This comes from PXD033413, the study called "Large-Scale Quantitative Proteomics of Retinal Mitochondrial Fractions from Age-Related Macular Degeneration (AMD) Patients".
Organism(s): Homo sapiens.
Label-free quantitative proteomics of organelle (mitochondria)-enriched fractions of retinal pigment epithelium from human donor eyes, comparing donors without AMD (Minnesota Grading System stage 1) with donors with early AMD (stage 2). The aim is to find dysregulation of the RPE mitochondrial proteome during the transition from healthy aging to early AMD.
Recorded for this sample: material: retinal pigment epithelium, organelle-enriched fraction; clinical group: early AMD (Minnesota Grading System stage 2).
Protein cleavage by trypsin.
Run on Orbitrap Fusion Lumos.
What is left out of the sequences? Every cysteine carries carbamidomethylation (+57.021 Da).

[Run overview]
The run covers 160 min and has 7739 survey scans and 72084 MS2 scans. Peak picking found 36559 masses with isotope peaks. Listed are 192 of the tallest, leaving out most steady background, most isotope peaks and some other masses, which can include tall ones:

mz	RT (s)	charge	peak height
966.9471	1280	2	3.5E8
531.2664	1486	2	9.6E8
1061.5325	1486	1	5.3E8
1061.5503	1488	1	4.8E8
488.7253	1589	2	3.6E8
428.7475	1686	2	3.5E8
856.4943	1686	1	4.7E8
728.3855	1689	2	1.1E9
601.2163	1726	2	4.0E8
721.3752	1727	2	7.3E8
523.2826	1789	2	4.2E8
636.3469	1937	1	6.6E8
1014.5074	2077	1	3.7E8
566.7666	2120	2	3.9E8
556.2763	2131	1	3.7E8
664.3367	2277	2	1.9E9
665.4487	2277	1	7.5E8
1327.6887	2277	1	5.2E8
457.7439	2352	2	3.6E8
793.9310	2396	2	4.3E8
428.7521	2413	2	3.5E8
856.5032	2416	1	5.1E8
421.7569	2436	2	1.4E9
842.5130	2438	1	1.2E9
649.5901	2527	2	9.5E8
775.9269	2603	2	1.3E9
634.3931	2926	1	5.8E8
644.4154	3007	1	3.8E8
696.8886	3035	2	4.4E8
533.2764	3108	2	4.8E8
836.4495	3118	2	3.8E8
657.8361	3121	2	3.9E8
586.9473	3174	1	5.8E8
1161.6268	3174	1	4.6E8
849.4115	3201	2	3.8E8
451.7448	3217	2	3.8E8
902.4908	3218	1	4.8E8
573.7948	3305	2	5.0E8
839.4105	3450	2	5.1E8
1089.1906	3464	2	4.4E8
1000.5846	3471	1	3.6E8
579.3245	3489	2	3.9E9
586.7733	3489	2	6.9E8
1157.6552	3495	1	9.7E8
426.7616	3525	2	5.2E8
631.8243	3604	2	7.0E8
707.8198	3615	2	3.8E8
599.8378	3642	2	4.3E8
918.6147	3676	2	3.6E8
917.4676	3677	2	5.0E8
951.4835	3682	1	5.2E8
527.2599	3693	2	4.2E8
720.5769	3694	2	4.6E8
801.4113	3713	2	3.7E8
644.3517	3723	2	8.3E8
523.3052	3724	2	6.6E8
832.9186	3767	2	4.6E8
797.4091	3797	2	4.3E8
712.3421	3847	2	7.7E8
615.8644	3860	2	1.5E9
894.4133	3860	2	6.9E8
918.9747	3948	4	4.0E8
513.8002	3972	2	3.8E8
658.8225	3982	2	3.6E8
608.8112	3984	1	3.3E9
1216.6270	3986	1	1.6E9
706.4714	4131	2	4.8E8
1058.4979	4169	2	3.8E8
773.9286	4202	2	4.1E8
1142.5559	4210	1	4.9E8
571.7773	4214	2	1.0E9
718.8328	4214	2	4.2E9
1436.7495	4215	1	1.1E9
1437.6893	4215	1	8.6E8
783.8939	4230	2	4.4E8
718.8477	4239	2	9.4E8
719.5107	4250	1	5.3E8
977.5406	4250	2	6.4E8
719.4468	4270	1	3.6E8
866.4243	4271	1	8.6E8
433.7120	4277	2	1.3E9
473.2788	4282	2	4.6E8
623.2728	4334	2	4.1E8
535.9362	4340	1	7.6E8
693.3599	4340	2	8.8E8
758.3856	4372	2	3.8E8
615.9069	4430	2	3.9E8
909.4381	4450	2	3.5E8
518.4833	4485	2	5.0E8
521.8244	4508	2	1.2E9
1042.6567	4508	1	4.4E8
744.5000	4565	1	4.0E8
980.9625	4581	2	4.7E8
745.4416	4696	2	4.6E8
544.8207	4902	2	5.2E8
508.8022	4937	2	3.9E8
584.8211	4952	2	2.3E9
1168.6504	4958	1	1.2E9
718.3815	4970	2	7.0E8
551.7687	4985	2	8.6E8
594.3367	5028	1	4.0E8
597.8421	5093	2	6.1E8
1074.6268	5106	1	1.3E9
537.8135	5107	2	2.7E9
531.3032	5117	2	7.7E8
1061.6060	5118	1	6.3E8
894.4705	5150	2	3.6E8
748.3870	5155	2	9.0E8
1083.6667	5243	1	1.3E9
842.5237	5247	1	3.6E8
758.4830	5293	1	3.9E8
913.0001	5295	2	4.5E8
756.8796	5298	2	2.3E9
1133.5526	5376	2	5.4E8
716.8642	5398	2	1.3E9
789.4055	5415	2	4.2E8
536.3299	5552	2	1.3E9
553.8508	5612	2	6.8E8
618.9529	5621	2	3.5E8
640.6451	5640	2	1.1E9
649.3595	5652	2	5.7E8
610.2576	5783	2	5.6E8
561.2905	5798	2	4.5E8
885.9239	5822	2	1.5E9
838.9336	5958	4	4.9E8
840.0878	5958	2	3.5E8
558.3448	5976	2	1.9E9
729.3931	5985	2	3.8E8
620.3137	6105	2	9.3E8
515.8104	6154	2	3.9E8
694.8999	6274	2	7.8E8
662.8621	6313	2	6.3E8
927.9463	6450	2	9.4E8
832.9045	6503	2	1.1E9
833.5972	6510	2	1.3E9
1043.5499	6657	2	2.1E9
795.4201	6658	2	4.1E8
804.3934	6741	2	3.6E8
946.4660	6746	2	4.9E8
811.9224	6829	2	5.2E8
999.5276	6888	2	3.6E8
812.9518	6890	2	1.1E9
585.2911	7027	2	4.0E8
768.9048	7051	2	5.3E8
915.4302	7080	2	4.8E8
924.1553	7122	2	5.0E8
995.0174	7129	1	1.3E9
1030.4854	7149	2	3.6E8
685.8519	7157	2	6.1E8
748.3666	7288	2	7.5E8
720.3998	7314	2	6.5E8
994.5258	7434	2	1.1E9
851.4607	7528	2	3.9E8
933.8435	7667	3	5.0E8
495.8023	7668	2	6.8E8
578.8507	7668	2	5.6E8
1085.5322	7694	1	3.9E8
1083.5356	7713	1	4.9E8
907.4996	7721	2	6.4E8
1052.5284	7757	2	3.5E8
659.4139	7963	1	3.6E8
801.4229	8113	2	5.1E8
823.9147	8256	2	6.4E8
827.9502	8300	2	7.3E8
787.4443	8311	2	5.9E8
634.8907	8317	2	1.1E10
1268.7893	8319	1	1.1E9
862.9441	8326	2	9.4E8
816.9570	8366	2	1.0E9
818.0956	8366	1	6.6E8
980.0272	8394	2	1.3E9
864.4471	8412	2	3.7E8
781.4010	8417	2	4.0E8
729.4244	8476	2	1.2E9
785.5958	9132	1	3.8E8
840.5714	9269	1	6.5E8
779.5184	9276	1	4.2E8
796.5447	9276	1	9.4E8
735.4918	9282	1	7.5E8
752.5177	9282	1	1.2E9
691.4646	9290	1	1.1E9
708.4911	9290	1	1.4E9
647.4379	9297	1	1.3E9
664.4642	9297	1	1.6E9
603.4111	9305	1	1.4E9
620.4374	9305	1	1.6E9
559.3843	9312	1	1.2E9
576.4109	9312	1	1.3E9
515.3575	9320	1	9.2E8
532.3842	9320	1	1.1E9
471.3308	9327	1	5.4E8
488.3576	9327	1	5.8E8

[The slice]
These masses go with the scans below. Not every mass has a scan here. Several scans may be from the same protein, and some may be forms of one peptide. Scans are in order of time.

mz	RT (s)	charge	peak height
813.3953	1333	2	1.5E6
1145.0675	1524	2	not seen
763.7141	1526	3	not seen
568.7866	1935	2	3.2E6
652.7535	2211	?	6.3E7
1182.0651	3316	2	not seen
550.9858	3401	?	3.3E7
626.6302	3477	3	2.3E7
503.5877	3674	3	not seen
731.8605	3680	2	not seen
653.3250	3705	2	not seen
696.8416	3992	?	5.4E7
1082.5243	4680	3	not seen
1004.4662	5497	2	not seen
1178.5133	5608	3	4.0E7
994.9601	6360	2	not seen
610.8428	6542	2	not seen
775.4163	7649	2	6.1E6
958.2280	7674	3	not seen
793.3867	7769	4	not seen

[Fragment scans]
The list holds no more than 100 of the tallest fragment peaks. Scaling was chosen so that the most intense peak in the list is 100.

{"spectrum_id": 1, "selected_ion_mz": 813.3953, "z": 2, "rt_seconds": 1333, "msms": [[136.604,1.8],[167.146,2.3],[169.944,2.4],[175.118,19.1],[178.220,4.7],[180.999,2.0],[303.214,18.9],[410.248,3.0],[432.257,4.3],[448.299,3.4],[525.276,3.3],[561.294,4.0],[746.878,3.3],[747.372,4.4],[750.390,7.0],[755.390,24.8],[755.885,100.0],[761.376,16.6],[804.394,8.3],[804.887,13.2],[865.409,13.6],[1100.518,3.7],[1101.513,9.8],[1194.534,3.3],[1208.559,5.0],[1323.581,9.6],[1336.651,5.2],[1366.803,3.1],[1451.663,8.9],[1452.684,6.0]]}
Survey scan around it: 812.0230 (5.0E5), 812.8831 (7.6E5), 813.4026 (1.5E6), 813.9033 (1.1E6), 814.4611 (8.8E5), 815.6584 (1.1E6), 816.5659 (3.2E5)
Possible identities: {"DGPVRPQN(+0.98)AEEEKR": "99%"}
From: Zinc transporter SLC39A7 (SLC39A7, Q92504)
Fragment annotation: y1 at 175.118 | y2 at 303.214 | int GPVR at 410.248 | y3 at 432.257 | b5 at 525.276 | y4 at 561.294 | y13-H2O^2+ at 746.878 | y13-NH3^2+ at 747.372 | b7 at 750.390 | y13^2+ at 755.885 | y6 at 761.376 | parent-H2O^2+ at 804.394 | parent-NH3^2+ at 804.887 | b8 at 865.409 | y9 at 1101.513 | b11 at 1194.534 | b12 at 1323.581 | b13 at 1451.663

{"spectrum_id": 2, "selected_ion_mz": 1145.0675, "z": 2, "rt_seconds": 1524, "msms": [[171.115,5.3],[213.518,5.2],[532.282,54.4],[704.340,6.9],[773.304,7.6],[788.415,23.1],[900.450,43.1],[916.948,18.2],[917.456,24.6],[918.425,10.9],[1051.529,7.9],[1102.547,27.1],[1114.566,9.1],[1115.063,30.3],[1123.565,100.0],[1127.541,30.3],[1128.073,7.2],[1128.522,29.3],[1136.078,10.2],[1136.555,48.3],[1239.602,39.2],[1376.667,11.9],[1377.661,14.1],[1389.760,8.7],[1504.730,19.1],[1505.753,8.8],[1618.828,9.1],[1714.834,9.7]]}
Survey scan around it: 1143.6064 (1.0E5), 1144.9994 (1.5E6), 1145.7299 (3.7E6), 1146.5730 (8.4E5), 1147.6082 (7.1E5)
Possible identities: {"VAERSQ(+0.98)LGAHHTTPVGDGAAGTR": "85%"}
From: Transmembrane protein 41B (TMEM41B, Q5BJD5)
Fragment annotation: b2 at 171.115 | y6 at 532.282 | y8 at 704.340 | y10 at 900.450 | y19^2+ at 917.456 | y12 at 1102.547 | parent-H2O^2+ at 1136.078 | parent-NH3^2+ at 1136.555 | y13 at 1239.602 | y14 at 1376.667 | y14 iso1 at 1377.661 | y16 at 1504.730

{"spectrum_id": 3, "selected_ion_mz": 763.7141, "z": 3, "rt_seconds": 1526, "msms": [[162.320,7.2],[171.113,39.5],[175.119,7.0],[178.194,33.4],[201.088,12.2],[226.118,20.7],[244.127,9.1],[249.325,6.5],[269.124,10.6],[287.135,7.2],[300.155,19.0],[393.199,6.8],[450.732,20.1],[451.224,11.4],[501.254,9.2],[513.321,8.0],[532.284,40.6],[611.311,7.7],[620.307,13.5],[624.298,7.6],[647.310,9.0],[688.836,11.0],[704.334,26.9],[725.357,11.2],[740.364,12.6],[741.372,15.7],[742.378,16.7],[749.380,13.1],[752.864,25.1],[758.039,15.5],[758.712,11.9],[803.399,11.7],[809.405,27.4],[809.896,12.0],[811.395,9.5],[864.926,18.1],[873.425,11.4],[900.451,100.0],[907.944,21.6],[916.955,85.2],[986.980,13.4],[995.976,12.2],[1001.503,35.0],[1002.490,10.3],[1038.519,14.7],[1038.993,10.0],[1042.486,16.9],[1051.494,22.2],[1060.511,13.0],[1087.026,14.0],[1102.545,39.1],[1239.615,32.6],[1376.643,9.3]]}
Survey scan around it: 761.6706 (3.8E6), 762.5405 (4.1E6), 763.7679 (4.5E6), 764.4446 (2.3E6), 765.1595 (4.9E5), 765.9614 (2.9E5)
The same neutral mass as scan 2, at another charge and at about the same time. Shared peaks include that scan's b2, y6, y8, y10, y12 and y13.
Possible identities: {"VAERSQ(+0.98)LGAHHTTPVGDGAAGTR": "85%"}
From: Transmembrane protein 41B (TMEM41B, Q5BJD5)
Fragment annotation: b2 at 171.113 | y1 at 175.119 | int AE at 201.088 | b3 at 300.155 | y9-H2O^2+ at 393.199 | y10^2+ at 450.732 | y11^2+ at 501.254 | y6 at 532.284 | y13^2+ at 620.307 | y7 at 647.310 | y14^2+ at 688.836 | y8 at 704.334 | y16^2+ at 752.864 | parent-NH3^3+ at 758.039 | y9 at 803.399 | y17^2+ at 809.405 | y18-H2O^2+ at 864.926 | y10 at 900.451 | b18^2+ at 907.944 | y20-NH3^2+ at 986.980 | y11 at 1001.503 | y21-NH3^2+ at 1051.494 | y22-NH3^2+ at 1087.026 | y12 at 1102.545 | y13 at 1239.615

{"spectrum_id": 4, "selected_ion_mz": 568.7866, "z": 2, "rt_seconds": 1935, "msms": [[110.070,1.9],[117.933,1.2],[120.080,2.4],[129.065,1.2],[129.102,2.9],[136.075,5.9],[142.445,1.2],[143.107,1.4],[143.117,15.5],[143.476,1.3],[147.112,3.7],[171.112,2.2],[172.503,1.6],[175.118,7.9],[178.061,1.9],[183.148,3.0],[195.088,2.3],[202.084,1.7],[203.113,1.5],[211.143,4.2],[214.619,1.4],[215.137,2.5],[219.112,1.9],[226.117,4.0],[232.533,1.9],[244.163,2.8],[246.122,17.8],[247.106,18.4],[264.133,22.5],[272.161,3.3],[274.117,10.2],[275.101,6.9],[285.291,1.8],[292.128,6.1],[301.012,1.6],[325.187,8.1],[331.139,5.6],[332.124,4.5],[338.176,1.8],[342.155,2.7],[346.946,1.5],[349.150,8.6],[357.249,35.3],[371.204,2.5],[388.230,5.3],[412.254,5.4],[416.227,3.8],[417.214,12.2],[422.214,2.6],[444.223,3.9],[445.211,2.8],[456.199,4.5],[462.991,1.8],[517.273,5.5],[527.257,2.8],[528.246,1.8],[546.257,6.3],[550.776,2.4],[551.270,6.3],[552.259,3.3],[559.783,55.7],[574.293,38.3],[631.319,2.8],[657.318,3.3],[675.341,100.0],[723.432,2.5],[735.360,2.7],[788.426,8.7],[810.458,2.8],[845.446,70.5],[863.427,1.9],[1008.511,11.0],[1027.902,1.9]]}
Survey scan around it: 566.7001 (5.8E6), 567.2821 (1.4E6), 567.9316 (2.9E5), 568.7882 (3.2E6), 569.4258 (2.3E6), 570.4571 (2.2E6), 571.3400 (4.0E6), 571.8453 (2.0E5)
Possible identities: {"QYGITGENVR": "99%"}
From: CDK5 regulatory subunit-associated protein 3 (CDK5RAP3, Q96JB5)
Fragment annotation: immonium Y at 136.075 | int GI-CO at 143.117 | int GI at 171.112 | y1 at 175.118 | int IT at 215.137 | a2 at 264.133 | int GIT at 272.161 | b2-H2O at 274.117 | b2-NH3 at 275.101 | b2 at 292.128 | b3-H2O at 331.139 | b3-NH3 at 332.124 | y6^2+ at 338.176 | b3 at 349.150 | y3-NH3 at 371.204 | y3 at 388.230 | b4-H2O at 444.223 | b4-NH3 at 445.211 | y4 at 517.273 | b5-NH3 at 546.257 | parent-H2O^2+ at 559.783 | y5 at 574.293 | y6 at 675.341 | y7 at 788.426 | y8 at 845.446 | y9 at 1008.511

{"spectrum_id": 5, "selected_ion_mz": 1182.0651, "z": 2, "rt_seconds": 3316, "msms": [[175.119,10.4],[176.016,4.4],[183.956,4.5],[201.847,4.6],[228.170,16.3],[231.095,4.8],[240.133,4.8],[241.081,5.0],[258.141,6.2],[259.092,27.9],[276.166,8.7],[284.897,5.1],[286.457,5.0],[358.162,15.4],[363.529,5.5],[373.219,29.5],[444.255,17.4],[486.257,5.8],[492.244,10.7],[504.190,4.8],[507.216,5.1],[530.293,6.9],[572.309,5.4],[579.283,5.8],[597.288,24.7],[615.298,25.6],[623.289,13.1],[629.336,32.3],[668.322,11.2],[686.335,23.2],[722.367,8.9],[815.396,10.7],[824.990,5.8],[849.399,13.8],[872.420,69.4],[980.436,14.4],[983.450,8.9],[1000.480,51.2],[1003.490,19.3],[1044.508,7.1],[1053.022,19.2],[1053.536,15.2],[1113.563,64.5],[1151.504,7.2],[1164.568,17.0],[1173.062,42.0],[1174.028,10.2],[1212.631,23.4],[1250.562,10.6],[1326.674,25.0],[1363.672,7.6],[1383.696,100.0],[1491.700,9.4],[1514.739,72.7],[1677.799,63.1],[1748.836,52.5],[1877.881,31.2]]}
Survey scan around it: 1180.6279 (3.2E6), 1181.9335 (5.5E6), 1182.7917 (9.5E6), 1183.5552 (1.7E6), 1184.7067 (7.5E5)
Possible identities: {"EEVKEAYMGNVLQGGEGQAPTR": "99%"}
From: Acetyl-CoA acetyltransferase, mitochondrial (ACAT1, P24752)
Fragment annotation: y1 at 175.119 | int VK at 228.170 | a2 at 231.095 | b2-H2O at 241.081 | b2 at 259.092 | y2 at 276.166 | b3 at 358.162 | y3 at 373.219 | y4 at 444.255 | b4 at 486.257 | int KEAY at 492.244 | y5 at 572.309 | b5-H2O at 597.288 | b5 at 615.298 | y6 at 629.336 | b6-H2O at 668.322 | b6 at 686.335 | y8 at 815.396 | b7 at 849.399 | y9 at 872.420 | b8 at 980.436 | y10-NH3 at 983.450 | y10 at 1000.480 | y19^2+ at 1003.490 | y20^2+ at 1053.022 | y11 at 1113.563 | b10 at 1151.504 | parent-H2O^2+ at 1173.062 | y12 at 1212.631 | b11 at 1250.562 | y13 at 1326.674 | y14 at 1383.696 | b13 at 1491.700 | y15 at 1514.739 | y16 at 1677.799 | y17 at 1748.836 | y18 at 1877.881

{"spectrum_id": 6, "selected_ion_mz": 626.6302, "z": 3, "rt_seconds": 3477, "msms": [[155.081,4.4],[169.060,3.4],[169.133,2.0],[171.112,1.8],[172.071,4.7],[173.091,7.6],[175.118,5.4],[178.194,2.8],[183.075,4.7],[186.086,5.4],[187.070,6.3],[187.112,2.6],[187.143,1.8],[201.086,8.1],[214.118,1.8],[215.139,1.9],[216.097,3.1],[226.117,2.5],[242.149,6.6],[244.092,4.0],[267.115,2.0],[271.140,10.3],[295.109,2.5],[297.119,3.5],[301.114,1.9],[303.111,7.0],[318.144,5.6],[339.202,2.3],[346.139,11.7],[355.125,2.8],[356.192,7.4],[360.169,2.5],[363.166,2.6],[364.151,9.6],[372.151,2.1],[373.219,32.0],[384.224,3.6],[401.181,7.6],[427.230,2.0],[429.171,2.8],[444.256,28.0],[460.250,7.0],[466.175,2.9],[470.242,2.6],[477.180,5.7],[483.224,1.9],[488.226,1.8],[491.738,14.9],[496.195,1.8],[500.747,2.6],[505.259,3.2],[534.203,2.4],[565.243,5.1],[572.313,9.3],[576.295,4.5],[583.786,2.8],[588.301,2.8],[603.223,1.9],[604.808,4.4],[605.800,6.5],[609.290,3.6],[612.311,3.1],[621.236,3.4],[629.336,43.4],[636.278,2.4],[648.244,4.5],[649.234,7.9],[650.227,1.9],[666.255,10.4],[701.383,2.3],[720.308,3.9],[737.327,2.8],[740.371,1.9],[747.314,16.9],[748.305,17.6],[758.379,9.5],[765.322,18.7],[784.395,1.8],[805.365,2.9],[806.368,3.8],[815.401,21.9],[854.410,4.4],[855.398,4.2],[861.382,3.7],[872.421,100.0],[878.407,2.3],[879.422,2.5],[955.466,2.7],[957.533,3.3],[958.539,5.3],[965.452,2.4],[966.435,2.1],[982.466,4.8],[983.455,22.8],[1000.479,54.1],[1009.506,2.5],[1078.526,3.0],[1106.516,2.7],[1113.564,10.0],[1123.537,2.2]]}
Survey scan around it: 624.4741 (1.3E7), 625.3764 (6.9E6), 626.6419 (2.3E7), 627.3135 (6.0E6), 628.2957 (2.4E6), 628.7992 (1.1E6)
Compared with scan 5, this peptide measures about 485.25 Da lighter. Recurring here: scan 5's y3, y4, y5, y6, y8, y9, y10 and y11. Moved by the same mass: scan 5's b6 to 201.086 (b2 here), b7 to 364.151 (b3 here), b10 to 666.255 (b6 here), b11 to 765.322 (b7 here).
Possible identities: {"EAYMGNVLQGGEGQAPTR": "99%"}
From: Acetyl-CoA acetyltransferase, mitochondrial (ACAT1, P24752)
Fragment annotation: int GE-H2O at 169.060 | int GN at 172.071 | a2 at 173.091 | y1 at 175.118 | b2-H2O at 183.075 | int QG at 186.086 | int GE at 187.070 | y3^2+ at 187.112 | b2 at 201.086 | y4-NH3^2+ at 214.118 | int LQ at 242.149 | int GGE at 244.092 | int YM-CO at 267.115 | int GNV at 271.140 | int YM at 295.109 | int GGEG at 301.114 | int MGN at 303.111 | b3-H2O at 346.139 | y3-NH3 at 356.192 | b3 at 364.151 | int QGGE at 372.151 | y3 at 373.219 | int GNVL at 384.224 | y4-NH3 at 427.230 | y4 at 444.256 | int YMGN at 466.175 | b4-H2O at 477.180 | y10-H2O^2+ at 491.738 | y10^2+ at 500.747 | b5-H2O at 534.203 | y5 at 572.313 | y6-NH3 at 612.311 | y6 at 629.336 | b6-H2O at 648.244 | b6-NH3 at 649.234 | b6 at 666.255 | a7 at 737.327 | y7-H2O at 740.371 | b7-H2O at 747.314 | y7 at 758.379 | b7 at 765.322 | y8 at 815.401 | y9-H2O at 854.410 | y9-NH3 at 855.398 | b8-NH3 at 861.382 | y9 at 872.421 | b8 at 878.407 | y10-H2O at 982.466 | y10-NH3 at 983.455 | y10 at 1000.479 | y11 at 1113.564

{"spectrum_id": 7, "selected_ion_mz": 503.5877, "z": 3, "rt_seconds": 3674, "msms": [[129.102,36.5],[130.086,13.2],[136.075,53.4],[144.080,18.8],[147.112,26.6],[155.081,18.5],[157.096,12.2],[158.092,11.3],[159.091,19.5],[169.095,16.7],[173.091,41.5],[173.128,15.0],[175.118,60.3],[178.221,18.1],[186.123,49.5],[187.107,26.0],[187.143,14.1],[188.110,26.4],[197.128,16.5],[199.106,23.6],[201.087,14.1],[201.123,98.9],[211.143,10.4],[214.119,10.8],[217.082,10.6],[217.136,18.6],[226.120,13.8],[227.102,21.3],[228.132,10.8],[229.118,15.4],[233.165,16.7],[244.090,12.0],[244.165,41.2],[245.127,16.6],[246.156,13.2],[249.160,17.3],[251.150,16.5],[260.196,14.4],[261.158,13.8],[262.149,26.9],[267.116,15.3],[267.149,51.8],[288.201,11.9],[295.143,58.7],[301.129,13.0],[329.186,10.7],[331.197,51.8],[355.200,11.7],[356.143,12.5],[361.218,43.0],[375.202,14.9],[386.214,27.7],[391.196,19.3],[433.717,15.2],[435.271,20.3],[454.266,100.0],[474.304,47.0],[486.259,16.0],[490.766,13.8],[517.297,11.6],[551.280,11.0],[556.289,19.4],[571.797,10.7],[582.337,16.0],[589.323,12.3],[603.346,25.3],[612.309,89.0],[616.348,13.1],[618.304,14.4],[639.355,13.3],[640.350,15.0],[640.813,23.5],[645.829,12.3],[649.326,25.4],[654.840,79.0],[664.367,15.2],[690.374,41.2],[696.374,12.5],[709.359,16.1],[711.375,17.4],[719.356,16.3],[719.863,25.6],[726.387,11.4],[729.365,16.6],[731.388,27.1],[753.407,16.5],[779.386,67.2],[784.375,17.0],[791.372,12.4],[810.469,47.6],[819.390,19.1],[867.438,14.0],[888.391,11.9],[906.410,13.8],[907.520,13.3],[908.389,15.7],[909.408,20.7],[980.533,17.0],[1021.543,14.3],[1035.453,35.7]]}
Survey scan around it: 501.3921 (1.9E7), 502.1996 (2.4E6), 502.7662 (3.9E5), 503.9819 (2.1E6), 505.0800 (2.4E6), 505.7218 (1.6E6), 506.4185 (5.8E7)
Possible identities: {"AEMRPSFSELVSR": "99%"}
From: Hepatocyte growth factor receptor (MET, P08581)
Fragment annotation: y1-NH3 at 158.092 | a2 at 173.091 | y1 at 175.118 | b2 at 201.087 | y2-NH3 at 245.127 | y2 at 262.149 | y3 at 361.218 | y4 at 474.304 | y10^2+ at 589.323 | y5 at 603.346 | y11-H2O^2+ at 645.829 | y11^2+ at 654.840 | y6 at 690.374 | y12^2+ at 719.356 | y12^2+ iso1 at 719.863 | b7 at 819.390 | b8-H2O at 888.391 | b8 at 906.410 | y9 at 1021.543 | b9 at 1035.453

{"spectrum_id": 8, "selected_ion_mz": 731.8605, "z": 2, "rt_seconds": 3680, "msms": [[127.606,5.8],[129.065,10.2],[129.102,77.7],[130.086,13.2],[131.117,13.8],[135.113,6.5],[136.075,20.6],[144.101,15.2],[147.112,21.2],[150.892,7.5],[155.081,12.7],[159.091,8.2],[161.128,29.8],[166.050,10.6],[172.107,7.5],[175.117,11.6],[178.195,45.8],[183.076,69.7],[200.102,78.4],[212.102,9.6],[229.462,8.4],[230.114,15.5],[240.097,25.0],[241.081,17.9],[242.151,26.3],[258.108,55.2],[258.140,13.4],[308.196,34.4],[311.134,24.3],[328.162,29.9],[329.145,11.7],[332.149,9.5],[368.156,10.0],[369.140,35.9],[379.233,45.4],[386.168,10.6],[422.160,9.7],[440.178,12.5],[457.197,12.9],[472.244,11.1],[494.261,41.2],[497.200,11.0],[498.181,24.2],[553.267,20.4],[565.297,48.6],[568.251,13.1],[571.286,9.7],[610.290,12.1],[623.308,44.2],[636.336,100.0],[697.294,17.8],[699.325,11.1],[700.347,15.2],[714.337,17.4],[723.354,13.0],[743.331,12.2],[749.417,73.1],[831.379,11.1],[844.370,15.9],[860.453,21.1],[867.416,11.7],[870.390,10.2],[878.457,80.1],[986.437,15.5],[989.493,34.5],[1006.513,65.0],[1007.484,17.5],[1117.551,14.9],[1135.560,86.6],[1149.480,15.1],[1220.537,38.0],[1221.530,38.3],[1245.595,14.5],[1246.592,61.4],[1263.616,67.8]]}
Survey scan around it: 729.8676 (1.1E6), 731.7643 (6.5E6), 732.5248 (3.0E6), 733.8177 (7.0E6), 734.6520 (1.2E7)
Possible identities: unassigned

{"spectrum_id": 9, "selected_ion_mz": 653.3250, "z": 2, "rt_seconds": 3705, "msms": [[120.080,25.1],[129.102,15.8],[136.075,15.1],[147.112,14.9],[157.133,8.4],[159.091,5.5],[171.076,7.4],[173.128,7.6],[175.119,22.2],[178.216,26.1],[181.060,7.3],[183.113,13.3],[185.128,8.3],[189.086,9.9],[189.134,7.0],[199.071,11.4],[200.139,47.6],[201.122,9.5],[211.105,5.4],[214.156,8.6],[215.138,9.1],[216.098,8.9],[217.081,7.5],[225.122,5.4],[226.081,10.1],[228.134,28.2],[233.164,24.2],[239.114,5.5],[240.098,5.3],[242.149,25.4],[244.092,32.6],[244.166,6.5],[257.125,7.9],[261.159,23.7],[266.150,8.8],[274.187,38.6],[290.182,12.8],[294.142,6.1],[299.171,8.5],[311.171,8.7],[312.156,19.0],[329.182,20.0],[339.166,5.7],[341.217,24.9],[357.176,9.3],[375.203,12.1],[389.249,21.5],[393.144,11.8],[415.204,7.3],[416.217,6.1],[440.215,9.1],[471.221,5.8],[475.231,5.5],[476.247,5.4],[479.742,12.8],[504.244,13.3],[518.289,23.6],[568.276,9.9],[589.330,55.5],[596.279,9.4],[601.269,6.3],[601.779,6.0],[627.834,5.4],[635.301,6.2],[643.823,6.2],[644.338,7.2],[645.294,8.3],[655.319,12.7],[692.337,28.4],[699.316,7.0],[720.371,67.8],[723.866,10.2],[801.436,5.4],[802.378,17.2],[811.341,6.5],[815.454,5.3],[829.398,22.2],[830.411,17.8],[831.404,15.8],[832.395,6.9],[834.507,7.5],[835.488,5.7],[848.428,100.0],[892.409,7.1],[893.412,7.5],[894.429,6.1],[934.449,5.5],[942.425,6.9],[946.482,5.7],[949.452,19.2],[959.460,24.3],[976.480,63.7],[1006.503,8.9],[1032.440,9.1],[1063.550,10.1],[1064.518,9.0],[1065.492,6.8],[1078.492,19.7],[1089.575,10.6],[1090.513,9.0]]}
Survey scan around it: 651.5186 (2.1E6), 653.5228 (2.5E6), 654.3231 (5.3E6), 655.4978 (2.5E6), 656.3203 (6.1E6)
Possible identities: {"ESLQQMAEVTR(+14.02)": "80%"}
From: Glucosidase 2 subunit beta (PRKCSH, P14314), if the peptide is right
Fragment annotation: a2 at 189.086 | y1 at 189.134 | b2-H2O at 199.071 | b2 at 217.081 | y2 at 290.182 | int SLQ-H2O at 311.171 | b3-H2O at 312.156 | int SLQ at 329.182 | y3 at 389.249 | b4-H2O at 440.215 | y8-H2O^2+ at 479.742 | y4 at 518.289 | b5-H2O at 568.276 | y5 at 589.330 | b6-H2O at 699.316 | y6 at 720.371 | y7-H2O at 830.411 | y7-NH3 at 831.404 | y7 at 848.428 | y8-NH3 at 959.460 | y8 at 976.480 | y9 at 1089.575

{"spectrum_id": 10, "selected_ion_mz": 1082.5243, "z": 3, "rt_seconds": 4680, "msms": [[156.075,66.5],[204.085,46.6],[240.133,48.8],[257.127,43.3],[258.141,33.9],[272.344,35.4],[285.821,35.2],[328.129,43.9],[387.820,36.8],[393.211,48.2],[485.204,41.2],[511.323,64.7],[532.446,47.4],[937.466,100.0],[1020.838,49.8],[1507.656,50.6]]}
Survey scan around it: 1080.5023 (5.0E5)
Possible identities: {"LGSYKPVNSVPFEDGHTDNHLPLLENNTH at M+1": "60%"}
From: Endoplasmic reticulum-Golgi intermediate compartment protein 2 (ERGIC2, Q96RQ1), if the peptide is right
Fragment annotation: y1 at 156.075 | b3-H2O at 240.133 | y2 at 257.127 | b3 at 258.141 | y4 at 485.204 | y8 at 937.466

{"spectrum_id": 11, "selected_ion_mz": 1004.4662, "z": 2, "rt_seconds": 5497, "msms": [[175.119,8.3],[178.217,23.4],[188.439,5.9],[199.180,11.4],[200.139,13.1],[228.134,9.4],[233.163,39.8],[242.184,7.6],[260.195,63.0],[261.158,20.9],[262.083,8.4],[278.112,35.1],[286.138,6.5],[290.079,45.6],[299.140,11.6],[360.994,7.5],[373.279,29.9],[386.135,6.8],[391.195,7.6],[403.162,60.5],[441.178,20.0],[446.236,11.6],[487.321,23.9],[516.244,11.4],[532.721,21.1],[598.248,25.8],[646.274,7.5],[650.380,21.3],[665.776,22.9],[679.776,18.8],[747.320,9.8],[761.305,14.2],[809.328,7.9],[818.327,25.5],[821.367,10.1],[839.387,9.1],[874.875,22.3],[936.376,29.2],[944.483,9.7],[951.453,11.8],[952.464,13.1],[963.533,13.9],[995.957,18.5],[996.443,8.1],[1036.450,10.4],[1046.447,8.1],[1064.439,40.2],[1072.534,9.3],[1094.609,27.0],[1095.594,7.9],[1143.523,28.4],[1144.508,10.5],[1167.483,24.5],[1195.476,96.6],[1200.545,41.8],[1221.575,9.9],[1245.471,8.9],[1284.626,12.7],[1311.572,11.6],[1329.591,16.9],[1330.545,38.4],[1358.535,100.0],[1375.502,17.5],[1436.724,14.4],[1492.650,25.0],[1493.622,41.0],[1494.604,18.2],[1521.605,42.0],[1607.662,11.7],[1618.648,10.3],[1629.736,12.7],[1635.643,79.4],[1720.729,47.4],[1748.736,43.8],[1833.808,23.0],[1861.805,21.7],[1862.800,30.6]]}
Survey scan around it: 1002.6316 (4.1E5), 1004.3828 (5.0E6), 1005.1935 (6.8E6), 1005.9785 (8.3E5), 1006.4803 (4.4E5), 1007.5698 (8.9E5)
Possible identities: {"LFECDRDQMYYNLLK": "99%"}
From: Leucine-rich PPR motif-containing protein, mitochondrial (LRPPRC, P42704)
Fragment annotation: int NL-CO at 200.139 | int NL at 228.134 | a2 at 233.163 | y2-H2O at 242.184 | y2 at 260.195 | b2 at 261.158 | int EC-CO at 262.083 | int YN at 278.112 | int EC at 290.079 | y3 at 373.279 | int YNL at 391.195 | y4 at 487.321 | b8^2+ at 532.721 | b9^2+ at 598.248 | y5 at 650.380 | b10^2+ at 679.776 | b11^2+ at 761.305 | b12-H2O^2+ at 809.328 | b12^2+ at 818.327 | b6 at 821.367 | b13^2+ at 874.875 | b7 at 936.376 | y7 at 944.483 | parent-NH3^2+ at 995.957 | a8 at 1036.450 | b8-H2O at 1046.447 | b8 at 1064.439 | y8 at 1072.534 | a9 at 1167.483 | b9 at 1195.476 | a10 at 1330.545 | b10 at 1358.535 | b11 at 1521.605 | b12 at 1635.643 | a13 at 1720.729 | b13 at 1748.736 | a14 at 1833.808 | b14 at 1861.805 | b14 iso1 at 1862.800

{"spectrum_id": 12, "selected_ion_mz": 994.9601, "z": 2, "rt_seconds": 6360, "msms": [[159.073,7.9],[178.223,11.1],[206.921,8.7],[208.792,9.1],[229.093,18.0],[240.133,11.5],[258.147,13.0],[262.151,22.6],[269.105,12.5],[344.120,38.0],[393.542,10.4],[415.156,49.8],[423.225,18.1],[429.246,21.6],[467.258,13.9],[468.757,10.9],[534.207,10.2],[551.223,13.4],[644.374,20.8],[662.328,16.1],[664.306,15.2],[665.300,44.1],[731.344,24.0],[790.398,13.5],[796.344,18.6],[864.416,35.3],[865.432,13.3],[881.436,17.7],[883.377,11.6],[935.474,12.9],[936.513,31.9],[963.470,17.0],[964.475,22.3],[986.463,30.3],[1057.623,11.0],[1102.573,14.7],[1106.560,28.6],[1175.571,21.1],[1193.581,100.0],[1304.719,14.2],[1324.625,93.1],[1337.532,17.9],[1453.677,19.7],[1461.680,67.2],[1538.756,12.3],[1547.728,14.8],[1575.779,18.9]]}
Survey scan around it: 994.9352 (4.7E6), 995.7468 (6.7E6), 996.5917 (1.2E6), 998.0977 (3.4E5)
Possible identities: {"NNDALHMSLESLICESR": "99%"}
From: Unconventional myosin-VI (MYO6, Q9UM54)
Fragment annotation: b2 at 229.093 | y2 at 262.151 | int HM at 269.105 | b3 at 344.120 | b4 at 415.156 | y4 at 551.223 | y5 at 664.306 | b6 at 665.300 | y12^2+ at 731.344 | b7 at 796.344 | y7 at 864.416 | b8 at 883.377 | y10-H2O at 1175.571 | y10 at 1193.581 | y11 at 1324.625 | y12 at 1461.680

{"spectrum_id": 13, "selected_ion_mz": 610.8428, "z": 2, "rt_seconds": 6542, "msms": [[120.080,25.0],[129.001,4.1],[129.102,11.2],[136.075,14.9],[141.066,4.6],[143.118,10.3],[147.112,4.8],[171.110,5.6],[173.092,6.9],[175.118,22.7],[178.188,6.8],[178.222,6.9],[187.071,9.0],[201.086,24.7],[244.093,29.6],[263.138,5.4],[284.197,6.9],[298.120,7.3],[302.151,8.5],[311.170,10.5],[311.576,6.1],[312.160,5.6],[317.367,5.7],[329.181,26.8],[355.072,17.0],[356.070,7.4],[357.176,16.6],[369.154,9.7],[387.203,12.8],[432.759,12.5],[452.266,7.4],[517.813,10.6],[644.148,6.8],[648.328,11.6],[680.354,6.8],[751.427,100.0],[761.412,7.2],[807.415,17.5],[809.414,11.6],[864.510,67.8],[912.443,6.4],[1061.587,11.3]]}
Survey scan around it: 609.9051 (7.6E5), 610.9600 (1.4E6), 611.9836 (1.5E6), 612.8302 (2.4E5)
Possible identities: {"ADGLLGMFLKR": "98%"}
From: ER membrane protein complex subunit 1 (EMC1, Q8N766)
Fragment annotation: immonium F at 120.080 | y1 at 175.118 | b2 at 187.071 | b3 at 244.093 | int GLL at 284.197 | int LGM at 302.151 | a4 at 329.181 | b4 at 357.176 | y7^2+ at 432.759 | y9^2+ at 517.813 | y6 at 751.427 | y7 at 864.510

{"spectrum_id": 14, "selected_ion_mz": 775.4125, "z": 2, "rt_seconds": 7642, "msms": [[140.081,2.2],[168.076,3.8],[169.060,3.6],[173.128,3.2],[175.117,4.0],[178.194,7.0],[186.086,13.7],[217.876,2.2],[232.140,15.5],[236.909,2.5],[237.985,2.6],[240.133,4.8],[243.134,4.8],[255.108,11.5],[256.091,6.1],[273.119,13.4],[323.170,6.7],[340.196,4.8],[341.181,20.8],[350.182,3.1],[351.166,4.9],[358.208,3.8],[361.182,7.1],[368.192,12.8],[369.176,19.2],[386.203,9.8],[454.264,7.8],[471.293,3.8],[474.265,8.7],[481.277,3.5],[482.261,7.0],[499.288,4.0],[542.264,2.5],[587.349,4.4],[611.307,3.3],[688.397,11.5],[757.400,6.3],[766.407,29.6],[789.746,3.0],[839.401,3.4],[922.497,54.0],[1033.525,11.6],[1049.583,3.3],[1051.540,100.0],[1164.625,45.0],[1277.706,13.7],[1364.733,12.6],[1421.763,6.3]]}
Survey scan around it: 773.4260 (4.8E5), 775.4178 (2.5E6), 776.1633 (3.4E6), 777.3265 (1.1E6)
Possible identities: {"QGSLIEFSTILEGR": "99%"}
From: Wolframin (WFS1, O76024)
Fragment annotation: b2-H2O at 168.076 | b2-NH3 at 169.060 | y1 at 175.117 | b2 at 186.086 | y2 at 232.140 | int IE at 243.134 | b3-H2O at 255.108 | b3-NH3 at 256.091 | b3 at 273.119 | a4 at 358.208 | y3 at 361.182 | b4-H2O at 368.192 | b4-NH3 at 369.176 | b4 at 386.203 | a5 at 471.293 | y4 at 474.265 | b5-H2O at 481.277 | b5-NH3 at 482.261 | b5 at 499.288 | y5 at 587.349 | b6-NH3 at 611.307 | y6 at 688.397 | parent-H2O^2+ at 766.407 | y8 at 922.497 | y9-H2O at 1033.525 | y9 at 1051.540 | y10 at 1164.625 | y11 at 1277.706 | y12 at 1364.733 | y13 at 1421.763

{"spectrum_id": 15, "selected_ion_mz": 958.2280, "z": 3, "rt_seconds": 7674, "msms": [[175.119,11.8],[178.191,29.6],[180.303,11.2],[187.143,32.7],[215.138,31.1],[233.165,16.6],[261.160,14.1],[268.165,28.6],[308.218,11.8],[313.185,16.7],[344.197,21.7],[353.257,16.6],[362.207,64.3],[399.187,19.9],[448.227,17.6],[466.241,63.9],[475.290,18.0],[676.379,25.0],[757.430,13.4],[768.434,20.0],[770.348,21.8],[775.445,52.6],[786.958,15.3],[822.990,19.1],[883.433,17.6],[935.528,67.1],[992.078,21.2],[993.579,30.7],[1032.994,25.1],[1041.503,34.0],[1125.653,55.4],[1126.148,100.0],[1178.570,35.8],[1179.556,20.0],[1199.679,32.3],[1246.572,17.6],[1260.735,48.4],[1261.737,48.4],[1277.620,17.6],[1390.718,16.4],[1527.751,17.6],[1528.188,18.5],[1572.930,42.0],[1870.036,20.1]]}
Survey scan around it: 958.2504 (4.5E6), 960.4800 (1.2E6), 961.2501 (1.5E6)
Possible identities: not identified

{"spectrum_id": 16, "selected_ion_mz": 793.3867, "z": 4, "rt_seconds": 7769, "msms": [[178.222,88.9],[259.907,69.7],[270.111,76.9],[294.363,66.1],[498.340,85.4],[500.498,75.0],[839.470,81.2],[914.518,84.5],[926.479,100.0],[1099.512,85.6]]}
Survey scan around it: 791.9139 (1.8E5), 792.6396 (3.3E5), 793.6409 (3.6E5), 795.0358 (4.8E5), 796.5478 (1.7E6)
Possible identities: {"GVIPSSLFLQDDEDDDELAGKSPEDLPLR": "60%"}
From: Wolframin (WFS1, O76024), if the peptide is right
Fragment annotation: y4 at 498.340 | y7 at 839.470 | b9 at 914.518 | y8 at 926.479

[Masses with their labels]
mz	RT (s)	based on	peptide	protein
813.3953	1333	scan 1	DGPVRPQN(+0.98)AEEEKR	SLC39A7
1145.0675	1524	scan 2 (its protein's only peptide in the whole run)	VAERSQ(+0.98)LGAHHTTPVGDGAAGTR	TMEM41B (rests on one peptide)
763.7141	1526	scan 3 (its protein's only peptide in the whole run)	VAERSQ(+0.98)LGAHHTTPVGDGAAGTR	TMEM41B (rests on one peptide)
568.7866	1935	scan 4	QYGITGENVR	CDK5RAP3
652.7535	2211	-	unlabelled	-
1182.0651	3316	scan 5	EEVKEAYMGNVLQGGEGQAPTR	ACAT1
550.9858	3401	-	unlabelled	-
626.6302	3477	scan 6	EAYMGNVLQGGEGQAPTR	ACAT1
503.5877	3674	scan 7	AEMRPSFSELVSR	MET
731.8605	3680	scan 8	unlabelled	-
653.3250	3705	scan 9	ESLQQMAEVTR(+14.02) (uncertain)	PRKCSH, if the peptide is right
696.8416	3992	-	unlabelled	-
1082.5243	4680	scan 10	LGSYKPVNSVPFEDGHTDNHLPLLENNTH at M+1 (uncertain)	ERGIC2, if the peptide is right
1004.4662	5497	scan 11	LFECDRDQMYYNLLK	LRPPRC
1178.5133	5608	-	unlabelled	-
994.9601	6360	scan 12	NNDALHMSLESLICESR	MYO6
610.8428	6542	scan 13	ADGLLGMFLKR	EMC1
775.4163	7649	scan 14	QGSLIEFSTILEGR	WFS1
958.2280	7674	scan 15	unlabelled	-
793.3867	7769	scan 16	GVIPSSLFLQDDEDDDELAGKSPEDLPLR (uncertain)	WFS1, if the peptide is right

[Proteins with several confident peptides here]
- Scans 5 and 6: 2 peptides of Acetyl-CoA acetyltransferase, mitochondrial (ACAT1, P24752). These scans cover residues 84-105 of its 427 residues.